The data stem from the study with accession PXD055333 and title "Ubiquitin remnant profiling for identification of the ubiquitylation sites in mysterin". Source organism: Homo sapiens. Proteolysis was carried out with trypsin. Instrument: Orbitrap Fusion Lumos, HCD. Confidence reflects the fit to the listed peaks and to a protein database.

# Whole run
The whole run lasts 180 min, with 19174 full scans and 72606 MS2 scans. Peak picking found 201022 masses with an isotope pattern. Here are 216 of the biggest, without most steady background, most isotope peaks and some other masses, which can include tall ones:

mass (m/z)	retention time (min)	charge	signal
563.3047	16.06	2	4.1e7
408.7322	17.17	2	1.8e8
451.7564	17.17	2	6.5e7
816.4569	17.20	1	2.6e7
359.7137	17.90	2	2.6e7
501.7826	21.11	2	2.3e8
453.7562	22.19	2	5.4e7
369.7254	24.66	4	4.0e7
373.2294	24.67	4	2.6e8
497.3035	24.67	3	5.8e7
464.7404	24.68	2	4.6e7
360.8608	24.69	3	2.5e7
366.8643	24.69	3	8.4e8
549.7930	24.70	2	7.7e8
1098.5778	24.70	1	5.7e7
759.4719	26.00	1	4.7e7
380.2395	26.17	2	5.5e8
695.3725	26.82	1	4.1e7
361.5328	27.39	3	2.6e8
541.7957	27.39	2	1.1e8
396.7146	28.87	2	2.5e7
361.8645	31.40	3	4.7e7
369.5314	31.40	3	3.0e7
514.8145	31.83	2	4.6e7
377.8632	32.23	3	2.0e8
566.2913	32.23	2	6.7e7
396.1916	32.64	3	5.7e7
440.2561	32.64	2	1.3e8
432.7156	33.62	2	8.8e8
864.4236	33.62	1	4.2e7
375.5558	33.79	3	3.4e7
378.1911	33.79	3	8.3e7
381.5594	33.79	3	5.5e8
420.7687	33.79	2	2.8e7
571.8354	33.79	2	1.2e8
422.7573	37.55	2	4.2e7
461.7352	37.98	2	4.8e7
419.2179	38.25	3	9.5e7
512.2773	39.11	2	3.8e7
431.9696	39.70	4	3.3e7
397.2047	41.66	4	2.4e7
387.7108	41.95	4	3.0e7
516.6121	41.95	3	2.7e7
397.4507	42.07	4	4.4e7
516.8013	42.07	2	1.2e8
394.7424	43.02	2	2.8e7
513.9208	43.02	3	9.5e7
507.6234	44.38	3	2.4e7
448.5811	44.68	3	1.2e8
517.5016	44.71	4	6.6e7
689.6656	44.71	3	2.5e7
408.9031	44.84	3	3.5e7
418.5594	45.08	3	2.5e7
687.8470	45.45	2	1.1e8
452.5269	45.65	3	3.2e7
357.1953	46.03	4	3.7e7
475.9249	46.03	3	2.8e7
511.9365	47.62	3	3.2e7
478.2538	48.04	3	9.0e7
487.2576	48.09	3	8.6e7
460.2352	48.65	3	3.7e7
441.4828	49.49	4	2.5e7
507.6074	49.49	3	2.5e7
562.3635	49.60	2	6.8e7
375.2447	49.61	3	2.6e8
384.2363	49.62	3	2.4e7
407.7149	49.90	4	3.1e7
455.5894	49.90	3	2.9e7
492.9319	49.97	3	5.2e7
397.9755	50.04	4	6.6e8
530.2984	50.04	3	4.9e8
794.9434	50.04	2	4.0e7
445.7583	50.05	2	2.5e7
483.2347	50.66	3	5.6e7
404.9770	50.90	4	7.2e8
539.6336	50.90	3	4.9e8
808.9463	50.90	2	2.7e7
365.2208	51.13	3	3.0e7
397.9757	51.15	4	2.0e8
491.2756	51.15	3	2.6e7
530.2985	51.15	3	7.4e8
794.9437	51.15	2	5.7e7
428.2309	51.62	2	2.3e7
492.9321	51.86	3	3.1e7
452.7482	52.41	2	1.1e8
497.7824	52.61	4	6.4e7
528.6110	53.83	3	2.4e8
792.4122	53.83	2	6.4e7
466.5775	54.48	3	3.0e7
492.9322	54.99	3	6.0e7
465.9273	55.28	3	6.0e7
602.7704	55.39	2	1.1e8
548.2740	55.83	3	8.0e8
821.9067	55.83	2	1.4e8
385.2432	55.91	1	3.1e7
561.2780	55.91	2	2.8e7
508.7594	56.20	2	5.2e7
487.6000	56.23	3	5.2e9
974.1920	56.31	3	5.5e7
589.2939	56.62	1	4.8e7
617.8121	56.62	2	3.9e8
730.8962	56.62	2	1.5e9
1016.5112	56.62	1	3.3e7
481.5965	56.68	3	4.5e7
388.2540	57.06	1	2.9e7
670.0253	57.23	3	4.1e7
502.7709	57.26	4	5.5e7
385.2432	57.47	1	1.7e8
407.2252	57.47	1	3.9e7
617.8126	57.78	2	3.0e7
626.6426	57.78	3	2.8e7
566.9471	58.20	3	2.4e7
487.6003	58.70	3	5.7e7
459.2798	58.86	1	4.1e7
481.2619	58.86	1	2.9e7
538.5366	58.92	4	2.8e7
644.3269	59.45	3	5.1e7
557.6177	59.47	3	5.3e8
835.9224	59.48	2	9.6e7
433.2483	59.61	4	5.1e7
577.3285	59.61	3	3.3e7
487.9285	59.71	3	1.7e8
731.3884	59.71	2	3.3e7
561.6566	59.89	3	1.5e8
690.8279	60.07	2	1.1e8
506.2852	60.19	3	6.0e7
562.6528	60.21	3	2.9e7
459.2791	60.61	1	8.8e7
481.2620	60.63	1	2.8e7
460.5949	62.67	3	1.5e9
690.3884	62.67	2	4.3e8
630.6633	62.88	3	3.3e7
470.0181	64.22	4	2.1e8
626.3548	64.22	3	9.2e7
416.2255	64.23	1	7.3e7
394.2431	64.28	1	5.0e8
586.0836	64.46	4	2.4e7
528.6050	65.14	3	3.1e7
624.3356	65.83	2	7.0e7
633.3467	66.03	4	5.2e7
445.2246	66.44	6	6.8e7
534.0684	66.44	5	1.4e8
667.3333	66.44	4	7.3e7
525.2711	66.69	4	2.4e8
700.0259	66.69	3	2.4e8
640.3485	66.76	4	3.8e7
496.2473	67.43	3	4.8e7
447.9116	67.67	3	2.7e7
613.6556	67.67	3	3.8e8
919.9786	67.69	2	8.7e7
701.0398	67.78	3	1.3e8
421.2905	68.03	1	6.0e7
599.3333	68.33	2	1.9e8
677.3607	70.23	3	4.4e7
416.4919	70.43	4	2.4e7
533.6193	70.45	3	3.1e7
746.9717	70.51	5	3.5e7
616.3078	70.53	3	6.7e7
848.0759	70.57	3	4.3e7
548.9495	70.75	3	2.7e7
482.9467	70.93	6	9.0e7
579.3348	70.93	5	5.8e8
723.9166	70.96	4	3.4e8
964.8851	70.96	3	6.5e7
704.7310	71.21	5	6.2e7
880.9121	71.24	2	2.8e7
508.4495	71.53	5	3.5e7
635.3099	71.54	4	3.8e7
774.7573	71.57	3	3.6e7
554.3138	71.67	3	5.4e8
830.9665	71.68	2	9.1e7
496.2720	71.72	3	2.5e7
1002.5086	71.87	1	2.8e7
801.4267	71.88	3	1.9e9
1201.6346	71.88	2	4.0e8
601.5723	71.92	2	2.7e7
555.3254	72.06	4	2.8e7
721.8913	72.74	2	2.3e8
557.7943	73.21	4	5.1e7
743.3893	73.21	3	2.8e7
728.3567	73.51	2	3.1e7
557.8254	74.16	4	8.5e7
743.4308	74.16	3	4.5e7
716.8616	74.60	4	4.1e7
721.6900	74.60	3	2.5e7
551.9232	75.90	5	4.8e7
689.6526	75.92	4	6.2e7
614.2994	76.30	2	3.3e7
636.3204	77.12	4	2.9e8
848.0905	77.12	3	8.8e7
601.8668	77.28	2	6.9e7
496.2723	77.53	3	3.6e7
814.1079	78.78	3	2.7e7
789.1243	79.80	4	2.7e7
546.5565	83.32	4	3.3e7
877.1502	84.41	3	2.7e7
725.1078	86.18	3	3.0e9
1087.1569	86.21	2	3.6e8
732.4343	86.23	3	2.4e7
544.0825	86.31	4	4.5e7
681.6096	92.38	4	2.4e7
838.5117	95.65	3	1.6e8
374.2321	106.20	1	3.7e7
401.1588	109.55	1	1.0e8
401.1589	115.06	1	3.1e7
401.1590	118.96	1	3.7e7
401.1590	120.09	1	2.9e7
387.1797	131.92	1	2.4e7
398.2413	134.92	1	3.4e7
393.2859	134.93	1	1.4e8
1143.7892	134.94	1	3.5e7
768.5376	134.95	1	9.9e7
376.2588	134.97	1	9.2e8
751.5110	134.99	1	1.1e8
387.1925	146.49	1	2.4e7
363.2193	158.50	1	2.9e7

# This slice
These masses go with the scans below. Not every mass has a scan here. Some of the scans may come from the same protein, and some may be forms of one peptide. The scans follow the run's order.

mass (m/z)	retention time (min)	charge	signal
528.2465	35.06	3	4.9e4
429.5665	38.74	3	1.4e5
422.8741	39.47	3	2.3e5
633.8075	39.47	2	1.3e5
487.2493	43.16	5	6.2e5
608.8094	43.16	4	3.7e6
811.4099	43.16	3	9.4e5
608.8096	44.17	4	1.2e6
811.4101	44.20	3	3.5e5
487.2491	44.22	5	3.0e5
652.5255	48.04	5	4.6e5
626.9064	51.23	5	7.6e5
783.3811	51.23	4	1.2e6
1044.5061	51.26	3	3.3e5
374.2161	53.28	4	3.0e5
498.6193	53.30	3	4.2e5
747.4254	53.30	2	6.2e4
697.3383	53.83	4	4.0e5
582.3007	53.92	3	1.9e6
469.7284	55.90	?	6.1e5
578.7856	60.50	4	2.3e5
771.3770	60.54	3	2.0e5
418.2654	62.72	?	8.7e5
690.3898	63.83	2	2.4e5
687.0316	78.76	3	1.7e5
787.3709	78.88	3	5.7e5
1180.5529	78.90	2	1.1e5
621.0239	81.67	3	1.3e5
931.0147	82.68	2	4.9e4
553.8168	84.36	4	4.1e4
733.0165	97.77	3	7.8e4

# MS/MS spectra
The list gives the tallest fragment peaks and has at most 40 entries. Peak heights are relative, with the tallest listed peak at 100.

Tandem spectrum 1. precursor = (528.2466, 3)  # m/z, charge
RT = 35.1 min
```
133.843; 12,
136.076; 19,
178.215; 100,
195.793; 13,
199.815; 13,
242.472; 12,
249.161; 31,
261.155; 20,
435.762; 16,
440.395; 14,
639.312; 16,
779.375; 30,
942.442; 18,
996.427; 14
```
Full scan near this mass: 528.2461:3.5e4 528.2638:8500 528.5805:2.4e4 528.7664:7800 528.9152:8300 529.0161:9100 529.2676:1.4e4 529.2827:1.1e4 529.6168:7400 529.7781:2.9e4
Fragment matches: 261.155 (y3); 136.076 (Imm-Y); 639.312 (y7)
Potential peptides: {"HASQK[+114.0429]DYSSGFGGK": "60%", "something unlisted": "40%"}
Source protein: Src substrate cortactin (CTTN, Q14247), if the peptide is right

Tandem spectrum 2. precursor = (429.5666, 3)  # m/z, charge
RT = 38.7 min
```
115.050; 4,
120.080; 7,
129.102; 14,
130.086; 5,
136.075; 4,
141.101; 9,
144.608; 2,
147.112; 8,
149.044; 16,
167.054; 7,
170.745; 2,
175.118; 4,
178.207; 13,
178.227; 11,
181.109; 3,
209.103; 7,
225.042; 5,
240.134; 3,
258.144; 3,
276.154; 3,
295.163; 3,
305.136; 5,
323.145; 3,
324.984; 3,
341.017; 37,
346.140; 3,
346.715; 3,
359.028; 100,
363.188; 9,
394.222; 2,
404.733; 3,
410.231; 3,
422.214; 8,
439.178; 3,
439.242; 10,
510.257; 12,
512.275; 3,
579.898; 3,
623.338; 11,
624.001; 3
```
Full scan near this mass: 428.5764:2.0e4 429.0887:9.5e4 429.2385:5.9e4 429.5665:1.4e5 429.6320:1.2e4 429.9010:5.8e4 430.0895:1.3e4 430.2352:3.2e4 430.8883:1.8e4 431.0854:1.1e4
Fragment matches: 129.102 (y1-H2O); 510.257 (y4); 623.338 (y5); 363.188 (y3); 422.214 (b4); 147.112 (y1); 209.103 (b2); 120.080 (Imm-F); 130.086 (y1-NH3); 305.136 (b3-H2O); 323.145 (b3); 276.154 (y2); 258.144 (y2-H2O); 181.109 (a2); 394.222 (a4)
Potential peptides: {"HANVK[+114.0429]IFSEK": "99%"}
Source protein: NCK-interacting protein with SH3 domain (NCKIPSD, Q9NZQ3)

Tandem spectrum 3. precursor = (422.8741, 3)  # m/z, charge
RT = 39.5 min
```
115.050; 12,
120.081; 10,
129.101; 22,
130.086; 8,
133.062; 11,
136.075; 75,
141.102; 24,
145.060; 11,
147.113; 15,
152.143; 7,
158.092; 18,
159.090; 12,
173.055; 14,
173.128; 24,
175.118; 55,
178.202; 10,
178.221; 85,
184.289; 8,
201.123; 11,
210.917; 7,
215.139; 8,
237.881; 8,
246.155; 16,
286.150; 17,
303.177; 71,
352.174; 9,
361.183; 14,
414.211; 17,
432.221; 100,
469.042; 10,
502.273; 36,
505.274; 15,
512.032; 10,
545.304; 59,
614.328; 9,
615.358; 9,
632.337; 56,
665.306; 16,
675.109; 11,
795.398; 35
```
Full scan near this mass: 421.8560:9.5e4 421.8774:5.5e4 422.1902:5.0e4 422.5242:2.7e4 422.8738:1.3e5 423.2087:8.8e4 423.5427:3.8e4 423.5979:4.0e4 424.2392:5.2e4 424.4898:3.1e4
Fragment matches: 432.221 (y3); 136.075 (Imm-Y); 303.177 (y2); 545.304 (y4); 632.337 (y5); 175.118 (y1); 795.398 (y6); 173.128 (int. SL-CO); 158.092 (y1-NH3); 414.211 (y3-H2O); 286.150 (y2-NH3); 173.055 (b2); 115.050 (int. GG); 145.060 (a2); 201.123 (int. SL); 614.328 (y5-H2O)
Potential peptides: {"DGGK[+114.0429]YSLEQR": "99%"}
Source protein: NCK-interacting protein with SH3 domain (NCKIPSD, Q9NZQ3)

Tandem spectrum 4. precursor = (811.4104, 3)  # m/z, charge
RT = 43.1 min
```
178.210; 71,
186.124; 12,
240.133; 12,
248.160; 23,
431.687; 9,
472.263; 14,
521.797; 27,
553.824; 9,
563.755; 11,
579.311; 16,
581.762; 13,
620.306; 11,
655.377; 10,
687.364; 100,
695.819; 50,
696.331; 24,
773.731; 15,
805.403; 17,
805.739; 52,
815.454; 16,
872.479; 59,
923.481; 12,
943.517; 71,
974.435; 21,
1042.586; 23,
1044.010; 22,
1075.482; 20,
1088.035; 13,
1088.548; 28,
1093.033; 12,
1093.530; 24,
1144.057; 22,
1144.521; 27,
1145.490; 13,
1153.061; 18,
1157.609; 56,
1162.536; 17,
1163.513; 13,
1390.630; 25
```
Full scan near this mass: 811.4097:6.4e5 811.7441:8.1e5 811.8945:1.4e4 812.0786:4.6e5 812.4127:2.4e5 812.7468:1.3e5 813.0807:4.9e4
Fragment matches: 687.364 (y6); 943.517 (y9); 872.479 (y8); 1157.609 (y11); 805.739 (precursor-NH3^3); 695.819 (b11^2); 521.797 (y10^2); 1144.521 (b9-H2O); 1390.630 (b11); 1093.530 (b19^2 M+1); 248.160 (y2); 1042.586 (y10); 1144.057 (y20-NH3^2); 974.435 (b7); 1075.482 (b8); 805.403 (precursor-H2O^3); 579.311 (y11^2); 815.454 (y7); 472.263 (y9^2); 1088.035 (y19^2); 581.762 (b9^2); 1145.490 (b9-NH3); 240.133 (b2-H2O); 186.124 (int. GK); 1093.033 (b19^2)
Potential peptides: {"KESK[+114.0429]EEETSIDVAGKPNEVTK": "95%", "K[+114.0429]ESKEEETSIDVAGKPNEVTK": "5%"}
Source protein: Monocarboxylate transporter 1 (SLC16A1, P53985)

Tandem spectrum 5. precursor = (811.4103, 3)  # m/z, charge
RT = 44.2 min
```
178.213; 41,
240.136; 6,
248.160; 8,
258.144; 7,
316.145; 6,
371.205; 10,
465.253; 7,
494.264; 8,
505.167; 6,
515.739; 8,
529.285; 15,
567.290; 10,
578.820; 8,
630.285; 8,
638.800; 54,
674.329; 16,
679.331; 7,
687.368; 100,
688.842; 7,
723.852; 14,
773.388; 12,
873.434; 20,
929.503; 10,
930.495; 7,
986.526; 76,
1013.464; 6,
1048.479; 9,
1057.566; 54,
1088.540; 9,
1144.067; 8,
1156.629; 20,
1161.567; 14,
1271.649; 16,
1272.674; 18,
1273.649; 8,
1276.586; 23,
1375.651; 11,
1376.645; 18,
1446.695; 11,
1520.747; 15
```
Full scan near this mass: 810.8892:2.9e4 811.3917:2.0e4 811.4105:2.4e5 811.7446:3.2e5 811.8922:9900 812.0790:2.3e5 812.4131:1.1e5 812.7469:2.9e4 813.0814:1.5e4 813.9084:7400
Fragment matches: 687.368 (y6); 986.526 (y8); 1057.566 (y9); 638.800 (b11^2); 1276.586 (b11); 873.434 (b15^2); 1156.629 (y10); 1376.645 (b12 M+1); 1271.649 (y11); 529.285 (y9^2); 723.852 (b13^2); 1161.567 (b10); 1375.651 (b12); 1446.695 (b13); 371.205 (int. AGK[+114.0429]); 929.503 (y7); 1048.479 (b9); 248.160 (y2); 515.739 (b9-H2O^2); 578.820 (y10^2); 630.285 (b11-NH3^2); 1144.067 (y20-NH3^2); 679.331 (b12-H2O^2); 465.253 (y7^2); 258.144 (b2); 240.136 (b2-H2O)
Potential peptides: {"KESKEEETSIDVAGK[+114.0429]PNEVTK": "90%"}
Source protein: Monocarboxylate transporter 1 (SLC16A1, P53985)

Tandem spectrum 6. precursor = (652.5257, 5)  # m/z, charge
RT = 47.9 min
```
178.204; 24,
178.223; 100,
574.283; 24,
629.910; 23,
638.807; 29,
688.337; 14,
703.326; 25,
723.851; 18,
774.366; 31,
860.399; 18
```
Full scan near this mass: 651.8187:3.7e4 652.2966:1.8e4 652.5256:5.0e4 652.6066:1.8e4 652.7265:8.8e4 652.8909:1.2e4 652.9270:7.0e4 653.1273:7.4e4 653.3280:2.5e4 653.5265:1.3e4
Fragment matches: 774.366 (y7); 638.807 (b11^2); 703.326 (y6); 574.283 (y5); 723.851 (b13^2); 860.399 (b7); 688.337 (b12^2)
Potential peptides: {"KESKEEETSIDVAGKPNEVTK[+114.0429]AAESPDQK": "60%", "KESKEEETSIDVAGK[+114.0429]PNEVTKAAESPDQK": "30%"}
Source protein: Monocarboxylate transporter 1 (SLC16A1, P53985)

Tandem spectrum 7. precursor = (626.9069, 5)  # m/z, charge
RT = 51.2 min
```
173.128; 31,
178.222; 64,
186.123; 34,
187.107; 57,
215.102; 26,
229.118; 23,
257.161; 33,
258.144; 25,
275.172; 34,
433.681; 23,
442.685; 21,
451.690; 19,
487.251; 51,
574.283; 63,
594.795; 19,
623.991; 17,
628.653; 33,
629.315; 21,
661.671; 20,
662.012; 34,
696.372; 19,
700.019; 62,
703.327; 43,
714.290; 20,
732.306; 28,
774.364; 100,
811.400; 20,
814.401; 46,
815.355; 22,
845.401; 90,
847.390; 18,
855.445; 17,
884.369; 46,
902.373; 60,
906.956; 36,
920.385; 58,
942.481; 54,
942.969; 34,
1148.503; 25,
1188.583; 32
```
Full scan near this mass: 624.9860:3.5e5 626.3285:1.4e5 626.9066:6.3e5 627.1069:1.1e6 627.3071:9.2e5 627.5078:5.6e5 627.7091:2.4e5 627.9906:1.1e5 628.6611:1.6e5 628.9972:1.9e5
Fragment matches: 774.364 (y7); 845.401 (y8); 574.283 (y5); 700.019 (y19^3); 902.373 (b8-H2O); 920.385 (b8); 187.107 (int. DV-CO); 942.481 (y17^2); 487.251 (y4); 814.401 (y14^2); 703.327 (y6); 906.956 (y16^2); 275.172 (y2); 186.123 (int. GK); 628.653 (y17^3); 257.161 (y2-H2O); 1188.583 (y10); 732.306 (b6); 215.102 (int. DV); 258.144 (y2-NH3); 1148.503 (b10); 229.118 (int. ID); 714.290 (b6-H2O); 661.671 (y18^3); 451.690 (b8-H2O^2); 594.795 (y10^2)
Potential peptides: {"ESKEEETSIDVAGKPNEVTK[+114.0429]AAESPDQK": "99%"}
Source protein: Monocarboxylate transporter 1 (SLC16A1, P53985)

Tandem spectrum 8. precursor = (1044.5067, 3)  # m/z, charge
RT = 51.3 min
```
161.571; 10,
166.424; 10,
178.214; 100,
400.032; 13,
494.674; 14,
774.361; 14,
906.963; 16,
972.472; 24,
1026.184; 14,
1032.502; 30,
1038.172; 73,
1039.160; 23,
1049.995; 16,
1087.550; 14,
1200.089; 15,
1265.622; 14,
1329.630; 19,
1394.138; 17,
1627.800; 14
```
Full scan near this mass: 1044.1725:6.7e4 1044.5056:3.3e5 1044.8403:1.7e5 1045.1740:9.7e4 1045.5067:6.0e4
Fragment matches: 1038.172 (precursor-H2O^3); 906.963 (y16^2); 1200.089 (y22^2); 774.361 (y7); 1627.800 (y14); 1087.550 (y9)
Potential peptides: {"ESKEEETSIDVAGKPNEVTK[+114.0429]AAESPDQK selected as M+1": "55%", "something unlisted": "45%"}
Source protein: Monocarboxylate transporter 1 (SLC16A1, P53985), if the peptide is right

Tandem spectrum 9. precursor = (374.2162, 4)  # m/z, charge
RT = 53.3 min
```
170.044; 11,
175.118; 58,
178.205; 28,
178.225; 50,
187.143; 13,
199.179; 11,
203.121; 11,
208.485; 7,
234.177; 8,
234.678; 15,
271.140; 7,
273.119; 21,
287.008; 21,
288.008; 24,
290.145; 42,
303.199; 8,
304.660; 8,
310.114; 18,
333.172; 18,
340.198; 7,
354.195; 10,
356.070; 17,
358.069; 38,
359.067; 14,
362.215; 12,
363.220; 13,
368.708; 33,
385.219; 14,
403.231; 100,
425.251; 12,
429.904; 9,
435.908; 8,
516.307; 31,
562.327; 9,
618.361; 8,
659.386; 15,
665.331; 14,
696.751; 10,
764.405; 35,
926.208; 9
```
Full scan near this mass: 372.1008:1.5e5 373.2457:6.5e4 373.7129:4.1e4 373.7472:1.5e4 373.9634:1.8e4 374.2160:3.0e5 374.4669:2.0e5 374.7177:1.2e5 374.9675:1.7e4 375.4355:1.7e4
Fragment matches: 403.231 (y3); 175.118 (y1); 290.145 (y2); 764.405 (b6); 516.307 (y4); 273.119 (y2-NH3); 310.114 (int. HGD); 333.172 (b5^2); 385.219 (y3-H2O); 665.331 (b5)
Potential peptides: {"LK[+114.0429]HGDVITIIDR": "99%"}
Source protein: Proliferation marker protein Ki-67 (MKI67, P46013)

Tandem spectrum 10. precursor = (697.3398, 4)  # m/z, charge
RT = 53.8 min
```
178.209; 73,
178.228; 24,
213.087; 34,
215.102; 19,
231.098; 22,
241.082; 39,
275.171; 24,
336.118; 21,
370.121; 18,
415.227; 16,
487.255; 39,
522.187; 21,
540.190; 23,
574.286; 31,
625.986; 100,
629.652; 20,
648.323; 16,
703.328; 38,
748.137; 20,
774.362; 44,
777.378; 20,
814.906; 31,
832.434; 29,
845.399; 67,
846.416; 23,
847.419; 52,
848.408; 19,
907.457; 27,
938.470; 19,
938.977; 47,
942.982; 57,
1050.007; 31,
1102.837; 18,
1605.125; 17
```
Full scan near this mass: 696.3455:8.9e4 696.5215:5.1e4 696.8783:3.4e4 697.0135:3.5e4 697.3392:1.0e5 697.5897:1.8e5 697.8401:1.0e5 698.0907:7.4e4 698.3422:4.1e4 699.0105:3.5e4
Compared with scan 7, the neutral mass is about 344.17 Da lighter. Recurring here: scan 7's y2, y4, y5, y6, y7 and y8.
Fragment matches: 845.399 (y8); 774.362 (y7); 241.082 (b2-H2O); 487.255 (y4); 703.328 (y6); 574.286 (y5); 275.171 (y2); 231.098 (a2); 370.121 (b3-H2O); 415.227 (int. TK[+114.0429]A)
Potential peptides: {"EEETSIDVAGKPNEVTK[+114.0429]AAESPDQK": "75%", "EEETSIDVAGK[+114.0429]PNEVTKAAESPDQK": "10%"}
Source protein: Monocarboxylate transporter 1 (SLC16A1, P53985)

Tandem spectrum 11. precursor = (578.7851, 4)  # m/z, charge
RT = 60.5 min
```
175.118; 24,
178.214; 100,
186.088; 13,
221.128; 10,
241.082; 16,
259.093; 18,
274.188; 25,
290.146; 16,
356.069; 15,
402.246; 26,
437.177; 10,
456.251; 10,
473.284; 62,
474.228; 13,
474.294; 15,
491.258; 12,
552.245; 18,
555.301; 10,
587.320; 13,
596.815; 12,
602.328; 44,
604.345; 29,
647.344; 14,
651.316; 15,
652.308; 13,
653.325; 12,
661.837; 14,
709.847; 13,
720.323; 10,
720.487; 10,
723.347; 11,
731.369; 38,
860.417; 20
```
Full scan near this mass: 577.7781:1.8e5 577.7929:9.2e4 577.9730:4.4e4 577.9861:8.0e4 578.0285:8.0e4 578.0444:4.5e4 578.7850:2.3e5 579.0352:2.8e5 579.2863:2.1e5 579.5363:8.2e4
Fragment matches: 473.284 (y4); 602.328 (y5); 731.369 (y6); 604.345 (b5); 402.246 (y3); 274.188 (y2); 175.118 (y1); 860.417 (y7); 259.093 (int. EE); 241.082 (int. EE-H2O); 587.320 (b5-NH3); 474.228 (b4-NH3); 653.325 (b10-H2O^2); 491.258 (b4); 456.251 (y4-NH3)
Potential peptides: {"KTFNIK[+114.0429]NDFTEEEEAQVR": "98%"}
Source protein: S-phase kinase-associated protein 1 (SKP1, P63208)

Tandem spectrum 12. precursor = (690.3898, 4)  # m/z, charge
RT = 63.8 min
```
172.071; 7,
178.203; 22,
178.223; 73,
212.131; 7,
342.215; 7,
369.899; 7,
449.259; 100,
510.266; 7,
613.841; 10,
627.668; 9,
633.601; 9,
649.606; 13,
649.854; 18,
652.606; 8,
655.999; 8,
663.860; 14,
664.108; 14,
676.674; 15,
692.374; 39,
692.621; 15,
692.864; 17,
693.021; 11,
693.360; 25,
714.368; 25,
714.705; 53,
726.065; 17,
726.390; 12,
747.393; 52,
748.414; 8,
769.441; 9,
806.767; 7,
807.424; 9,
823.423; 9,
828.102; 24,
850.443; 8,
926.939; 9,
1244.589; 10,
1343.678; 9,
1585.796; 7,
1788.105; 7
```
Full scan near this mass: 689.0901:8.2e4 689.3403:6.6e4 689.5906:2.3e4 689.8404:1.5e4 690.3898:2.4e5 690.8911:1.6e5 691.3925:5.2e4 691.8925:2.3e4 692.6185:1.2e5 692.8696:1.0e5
Fragment matches: no assignments
Potential peptides: unidentified

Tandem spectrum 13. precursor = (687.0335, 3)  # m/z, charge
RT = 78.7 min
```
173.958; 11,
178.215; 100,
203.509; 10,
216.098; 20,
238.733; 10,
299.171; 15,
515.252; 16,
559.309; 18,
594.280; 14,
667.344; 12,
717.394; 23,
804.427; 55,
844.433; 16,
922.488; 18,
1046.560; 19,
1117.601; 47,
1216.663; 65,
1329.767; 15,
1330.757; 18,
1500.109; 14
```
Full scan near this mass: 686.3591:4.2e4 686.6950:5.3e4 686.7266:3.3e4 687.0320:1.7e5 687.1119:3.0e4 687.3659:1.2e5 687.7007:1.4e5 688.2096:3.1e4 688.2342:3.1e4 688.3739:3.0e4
Fragment matches: 1216.663 (y10); 804.427 (y7); 1117.601 (y9); 717.394 (y6); 216.098 (b3); 1046.560 (y8); 559.309 (y9^2); 922.488 (y16^2); 1329.767 (y11); 299.171 (int. ANL)
Potential peptides: {"SGASEANLIVAK[+114.0429]SWADVVK": "90%"}
Source protein: Proliferation marker protein Ki-67 (MKI67, P46013)

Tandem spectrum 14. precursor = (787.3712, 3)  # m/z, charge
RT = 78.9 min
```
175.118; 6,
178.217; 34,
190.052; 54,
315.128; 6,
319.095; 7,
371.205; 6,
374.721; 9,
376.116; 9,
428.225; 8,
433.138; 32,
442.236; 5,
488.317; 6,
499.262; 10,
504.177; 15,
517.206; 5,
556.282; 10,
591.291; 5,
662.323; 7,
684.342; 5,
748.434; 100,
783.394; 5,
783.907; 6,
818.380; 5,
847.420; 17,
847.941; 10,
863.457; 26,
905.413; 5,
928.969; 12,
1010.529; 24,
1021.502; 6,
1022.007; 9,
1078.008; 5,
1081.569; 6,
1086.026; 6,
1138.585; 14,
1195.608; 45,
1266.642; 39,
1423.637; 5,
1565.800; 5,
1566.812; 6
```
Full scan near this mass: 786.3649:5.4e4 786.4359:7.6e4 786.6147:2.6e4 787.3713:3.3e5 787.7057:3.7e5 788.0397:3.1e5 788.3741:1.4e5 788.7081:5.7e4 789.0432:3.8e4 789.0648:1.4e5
Fragment matches: 748.434 (y6); 190.052 (b1); 1195.608 (y11); 1266.642 (y12); 433.138 (b4); 863.457 (y7); 1010.529 (y8); 504.177 (b5); 1138.585 (y10); 928.969 (y17^2); 376.116 (b3); 374.721 (y6^2); 1022.007 (y20^2 M+1); 428.225 (int. GAGK[+114.0429]); 319.095 (b2); 1081.569 (y9); 1021.502 (y20^2); 175.118 (y1); 315.128 (int. EGGA); 1086.026 (y21^2); 371.205 (int. AGK[+114.0429]); 1566.812 (y14 M+1); 488.317 (y4); 1565.800 (y14); 442.236 (int. AGK[+114.0429]A)
Potential peptides: {"[+42.0106]-M[+15.9949]EGGAYGAGK[+114.0429]AGGAFDPYTLVR": "99%"}
Source protein: Synaptogyrin-1 (SYNGR1, O43759)

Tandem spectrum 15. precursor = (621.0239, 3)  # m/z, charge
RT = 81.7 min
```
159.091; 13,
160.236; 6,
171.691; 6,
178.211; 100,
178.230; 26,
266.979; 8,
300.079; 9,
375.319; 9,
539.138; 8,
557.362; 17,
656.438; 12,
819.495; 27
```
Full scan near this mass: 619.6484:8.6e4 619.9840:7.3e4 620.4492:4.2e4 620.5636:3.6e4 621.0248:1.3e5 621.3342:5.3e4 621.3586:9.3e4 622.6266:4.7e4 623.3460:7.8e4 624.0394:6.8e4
Fragment matches: 819.495 (y7); 557.362 (y5); 159.091 (Imm-W); 656.438 (y6)
Potential peptides: {"LTNK[+114.0429]ATLWYVPLSLK": "60%", "something unlisted": "40%"}
Source protein: Cytosolic acyl coenzyme A thioester hydrolase (ACOT7, O00154), if the peptide is right

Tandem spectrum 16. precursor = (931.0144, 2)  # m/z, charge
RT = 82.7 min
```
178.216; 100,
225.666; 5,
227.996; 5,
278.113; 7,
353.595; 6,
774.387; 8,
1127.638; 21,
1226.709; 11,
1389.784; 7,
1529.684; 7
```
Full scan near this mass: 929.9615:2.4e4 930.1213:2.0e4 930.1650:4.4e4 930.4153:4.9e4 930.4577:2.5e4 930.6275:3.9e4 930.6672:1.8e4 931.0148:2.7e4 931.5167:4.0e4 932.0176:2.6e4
Fragment matches: 1127.638 (y9); 1226.709 (y10); 1389.784 (y11)
Potential peptides: {"ATLWYVPLSLK[+114.0429]NVDK": "55%", "ATLWYVPLSLKNVDK[+114.0429]": "5%", "something unlisted": "40%"}
Source protein: Cytosolic acyl coenzyme A thioester hydrolase (ACOT7, O00154), if the peptide is right

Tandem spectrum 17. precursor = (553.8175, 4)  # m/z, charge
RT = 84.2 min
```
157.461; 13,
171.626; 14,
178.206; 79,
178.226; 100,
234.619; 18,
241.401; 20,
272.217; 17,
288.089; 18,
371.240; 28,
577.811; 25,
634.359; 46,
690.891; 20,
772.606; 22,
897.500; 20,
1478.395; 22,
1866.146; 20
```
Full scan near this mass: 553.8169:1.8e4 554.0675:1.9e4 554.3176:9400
Fragment matches: 634.359 (y11^2); 371.240 (y3); 577.811 (y10^2); 690.891 (y12^2)
Potential peptides: {"IFSEK[+114.0429]LLLLLNRGDDPVR": "60%", "something unlisted": "40%"}
Source protein: NCK-interacting protein with SH3 domain (NCKIPSD, Q9NZQ3), if the peptide is right

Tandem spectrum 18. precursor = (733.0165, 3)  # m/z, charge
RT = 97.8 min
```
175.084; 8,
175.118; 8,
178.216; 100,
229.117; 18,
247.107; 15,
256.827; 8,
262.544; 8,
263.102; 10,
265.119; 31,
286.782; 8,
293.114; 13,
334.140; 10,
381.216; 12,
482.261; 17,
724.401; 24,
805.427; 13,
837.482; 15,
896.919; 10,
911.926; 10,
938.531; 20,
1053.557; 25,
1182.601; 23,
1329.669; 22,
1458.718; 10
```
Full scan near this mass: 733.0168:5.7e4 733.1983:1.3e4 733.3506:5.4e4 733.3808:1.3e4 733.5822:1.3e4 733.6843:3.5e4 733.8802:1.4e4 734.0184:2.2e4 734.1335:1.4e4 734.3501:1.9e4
Fragment matches: 265.119 (a2); 1053.557 (y8); 724.401 (y5); 1182.601 (y9); 1329.669 (y10); 938.531 (y7); 229.117 (int. LD); 482.261 (y4); 837.482 (y6); 293.114 (b2); 381.216 (y3); 334.140 (int. DFA); 1458.718 (y11); 263.102 (int. DF)
Potential peptides: {"EYLDFAEFEDTLK[+114.0429]TFSK": "99%"}
Source protein: LisH domain-containing protein ARMC9 (ARMC9, Q7Z3E5)

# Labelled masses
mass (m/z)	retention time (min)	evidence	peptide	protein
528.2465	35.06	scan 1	HASQK[+114.0429]DYSSGFGGK (uncertain)	CTTN, if the peptide is right
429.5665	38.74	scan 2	HANVK[+114.0429]IFSEK	NCKIPSD
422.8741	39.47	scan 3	DGGK[+114.0429]YSLEQR	NCKIPSD
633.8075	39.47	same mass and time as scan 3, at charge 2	DGGK[+114.0429]YSLEQR	NCKIPSD
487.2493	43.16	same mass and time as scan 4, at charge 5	KESK[+114.0429]EEETSIDVAGKPNEVTK (site uncertain)	SLC16A1
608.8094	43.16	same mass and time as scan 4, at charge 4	KESK[+114.0429]EEETSIDVAGKPNEVTK (site uncertain)	SLC16A1
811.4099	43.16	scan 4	KESK[+114.0429]EEETSIDVAGKPNEVTK (site uncertain)	SLC16A1
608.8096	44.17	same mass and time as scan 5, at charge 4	KESKEEETSIDVAGK[+114.0429]PNEVTK	SLC16A1
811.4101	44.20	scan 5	KESKEEETSIDVAGK[+114.0429]PNEVTK	SLC16A1
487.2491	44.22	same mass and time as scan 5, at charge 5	KESKEEETSIDVAGK[+114.0429]PNEVTK	SLC16A1
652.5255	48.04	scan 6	KESKEEETSIDVAGKPNEVTK[+114.0429]AAESPDQK (site uncertain)	SLC16A1
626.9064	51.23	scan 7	ESKEEETSIDVAGKPNEVTK[+114.0429]AAESPDQK	SLC16A1
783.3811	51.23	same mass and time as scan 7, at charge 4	ESKEEETSIDVAGKPNEVTK[+114.0429]AAESPDQK	SLC16A1
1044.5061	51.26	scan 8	ESKEEETSIDVAGKPNEVTK[+114.0429]AAESPDQK selected as M+1 (uncertain)	SLC16A1, if the peptide is right
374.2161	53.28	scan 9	LK[+114.0429]HGDVITIIDR	MKI67
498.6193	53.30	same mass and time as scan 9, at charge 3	LK[+114.0429]HGDVITIIDR	MKI67
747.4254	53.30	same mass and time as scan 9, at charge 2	LK[+114.0429]HGDVITIIDR	MKI67
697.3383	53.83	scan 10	EEETSIDVAGKPNEVTK[+114.0429]AAESPDQK (site uncertain)	SLC16A1
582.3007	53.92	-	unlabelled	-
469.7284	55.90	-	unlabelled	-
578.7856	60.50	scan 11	KTFNIK[+114.0429]NDFTEEEEAQVR	SKP1
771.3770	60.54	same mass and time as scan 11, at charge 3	KTFNIK[+114.0429]NDFTEEEEAQVR	SKP1
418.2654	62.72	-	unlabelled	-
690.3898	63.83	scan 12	unlabelled	-
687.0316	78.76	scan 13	SGASEANLIVAK[+114.0429]SWADVVK	MKI67
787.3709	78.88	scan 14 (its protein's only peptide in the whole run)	[+42.0106]-M[+15.9949]EGGAYGAGK[+114.0429]AGGAFDPYTLVR	SYNGR1 (rests on one peptide)
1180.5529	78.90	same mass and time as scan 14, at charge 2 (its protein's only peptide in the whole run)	[+42.0106]-M[+15.9949]EGGAYGAGK[+114.0429]AGGAFDPYTLVR	SYNGR1 (rests on one peptide)
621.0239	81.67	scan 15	LTNK[+114.0429]ATLWYVPLSLK (uncertain)	ACOT7, if the peptide is right
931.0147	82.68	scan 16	ATLWYVPLSLK[+114.0429]NVDK (uncertain)	ACOT7, if the peptide is right
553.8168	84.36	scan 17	IFSEK[+114.0429]LLLLLNRGDDPVR (uncertain)	NCKIPSD, if the peptide is right
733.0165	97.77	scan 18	EYLDFAEFEDTLK[+114.0429]TFSK	ARMC9

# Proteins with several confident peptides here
- Scans 2 and 3: 2 peptides of NCK-interacting protein with SH3 domain (NCKIPSD, Q9NZQ3). These scans cover residues 81-90 and 580-589 of its 722 residues. Scan 17 may belong here too.
- Scans 4, 5, 6, 7 and 10: 4 peptides of Monocarboxylate transporter 1 (SLC16A1, P53985). These scans cover residues 459-487 of its 500 residues. Scan 8 may belong here too.
- Scans 9 and 13: 2 peptides of Proliferation marker protein Ki-67 (MKI67, P46013). These scans cover residues 82-93 and 648-666 of its 3256 residues.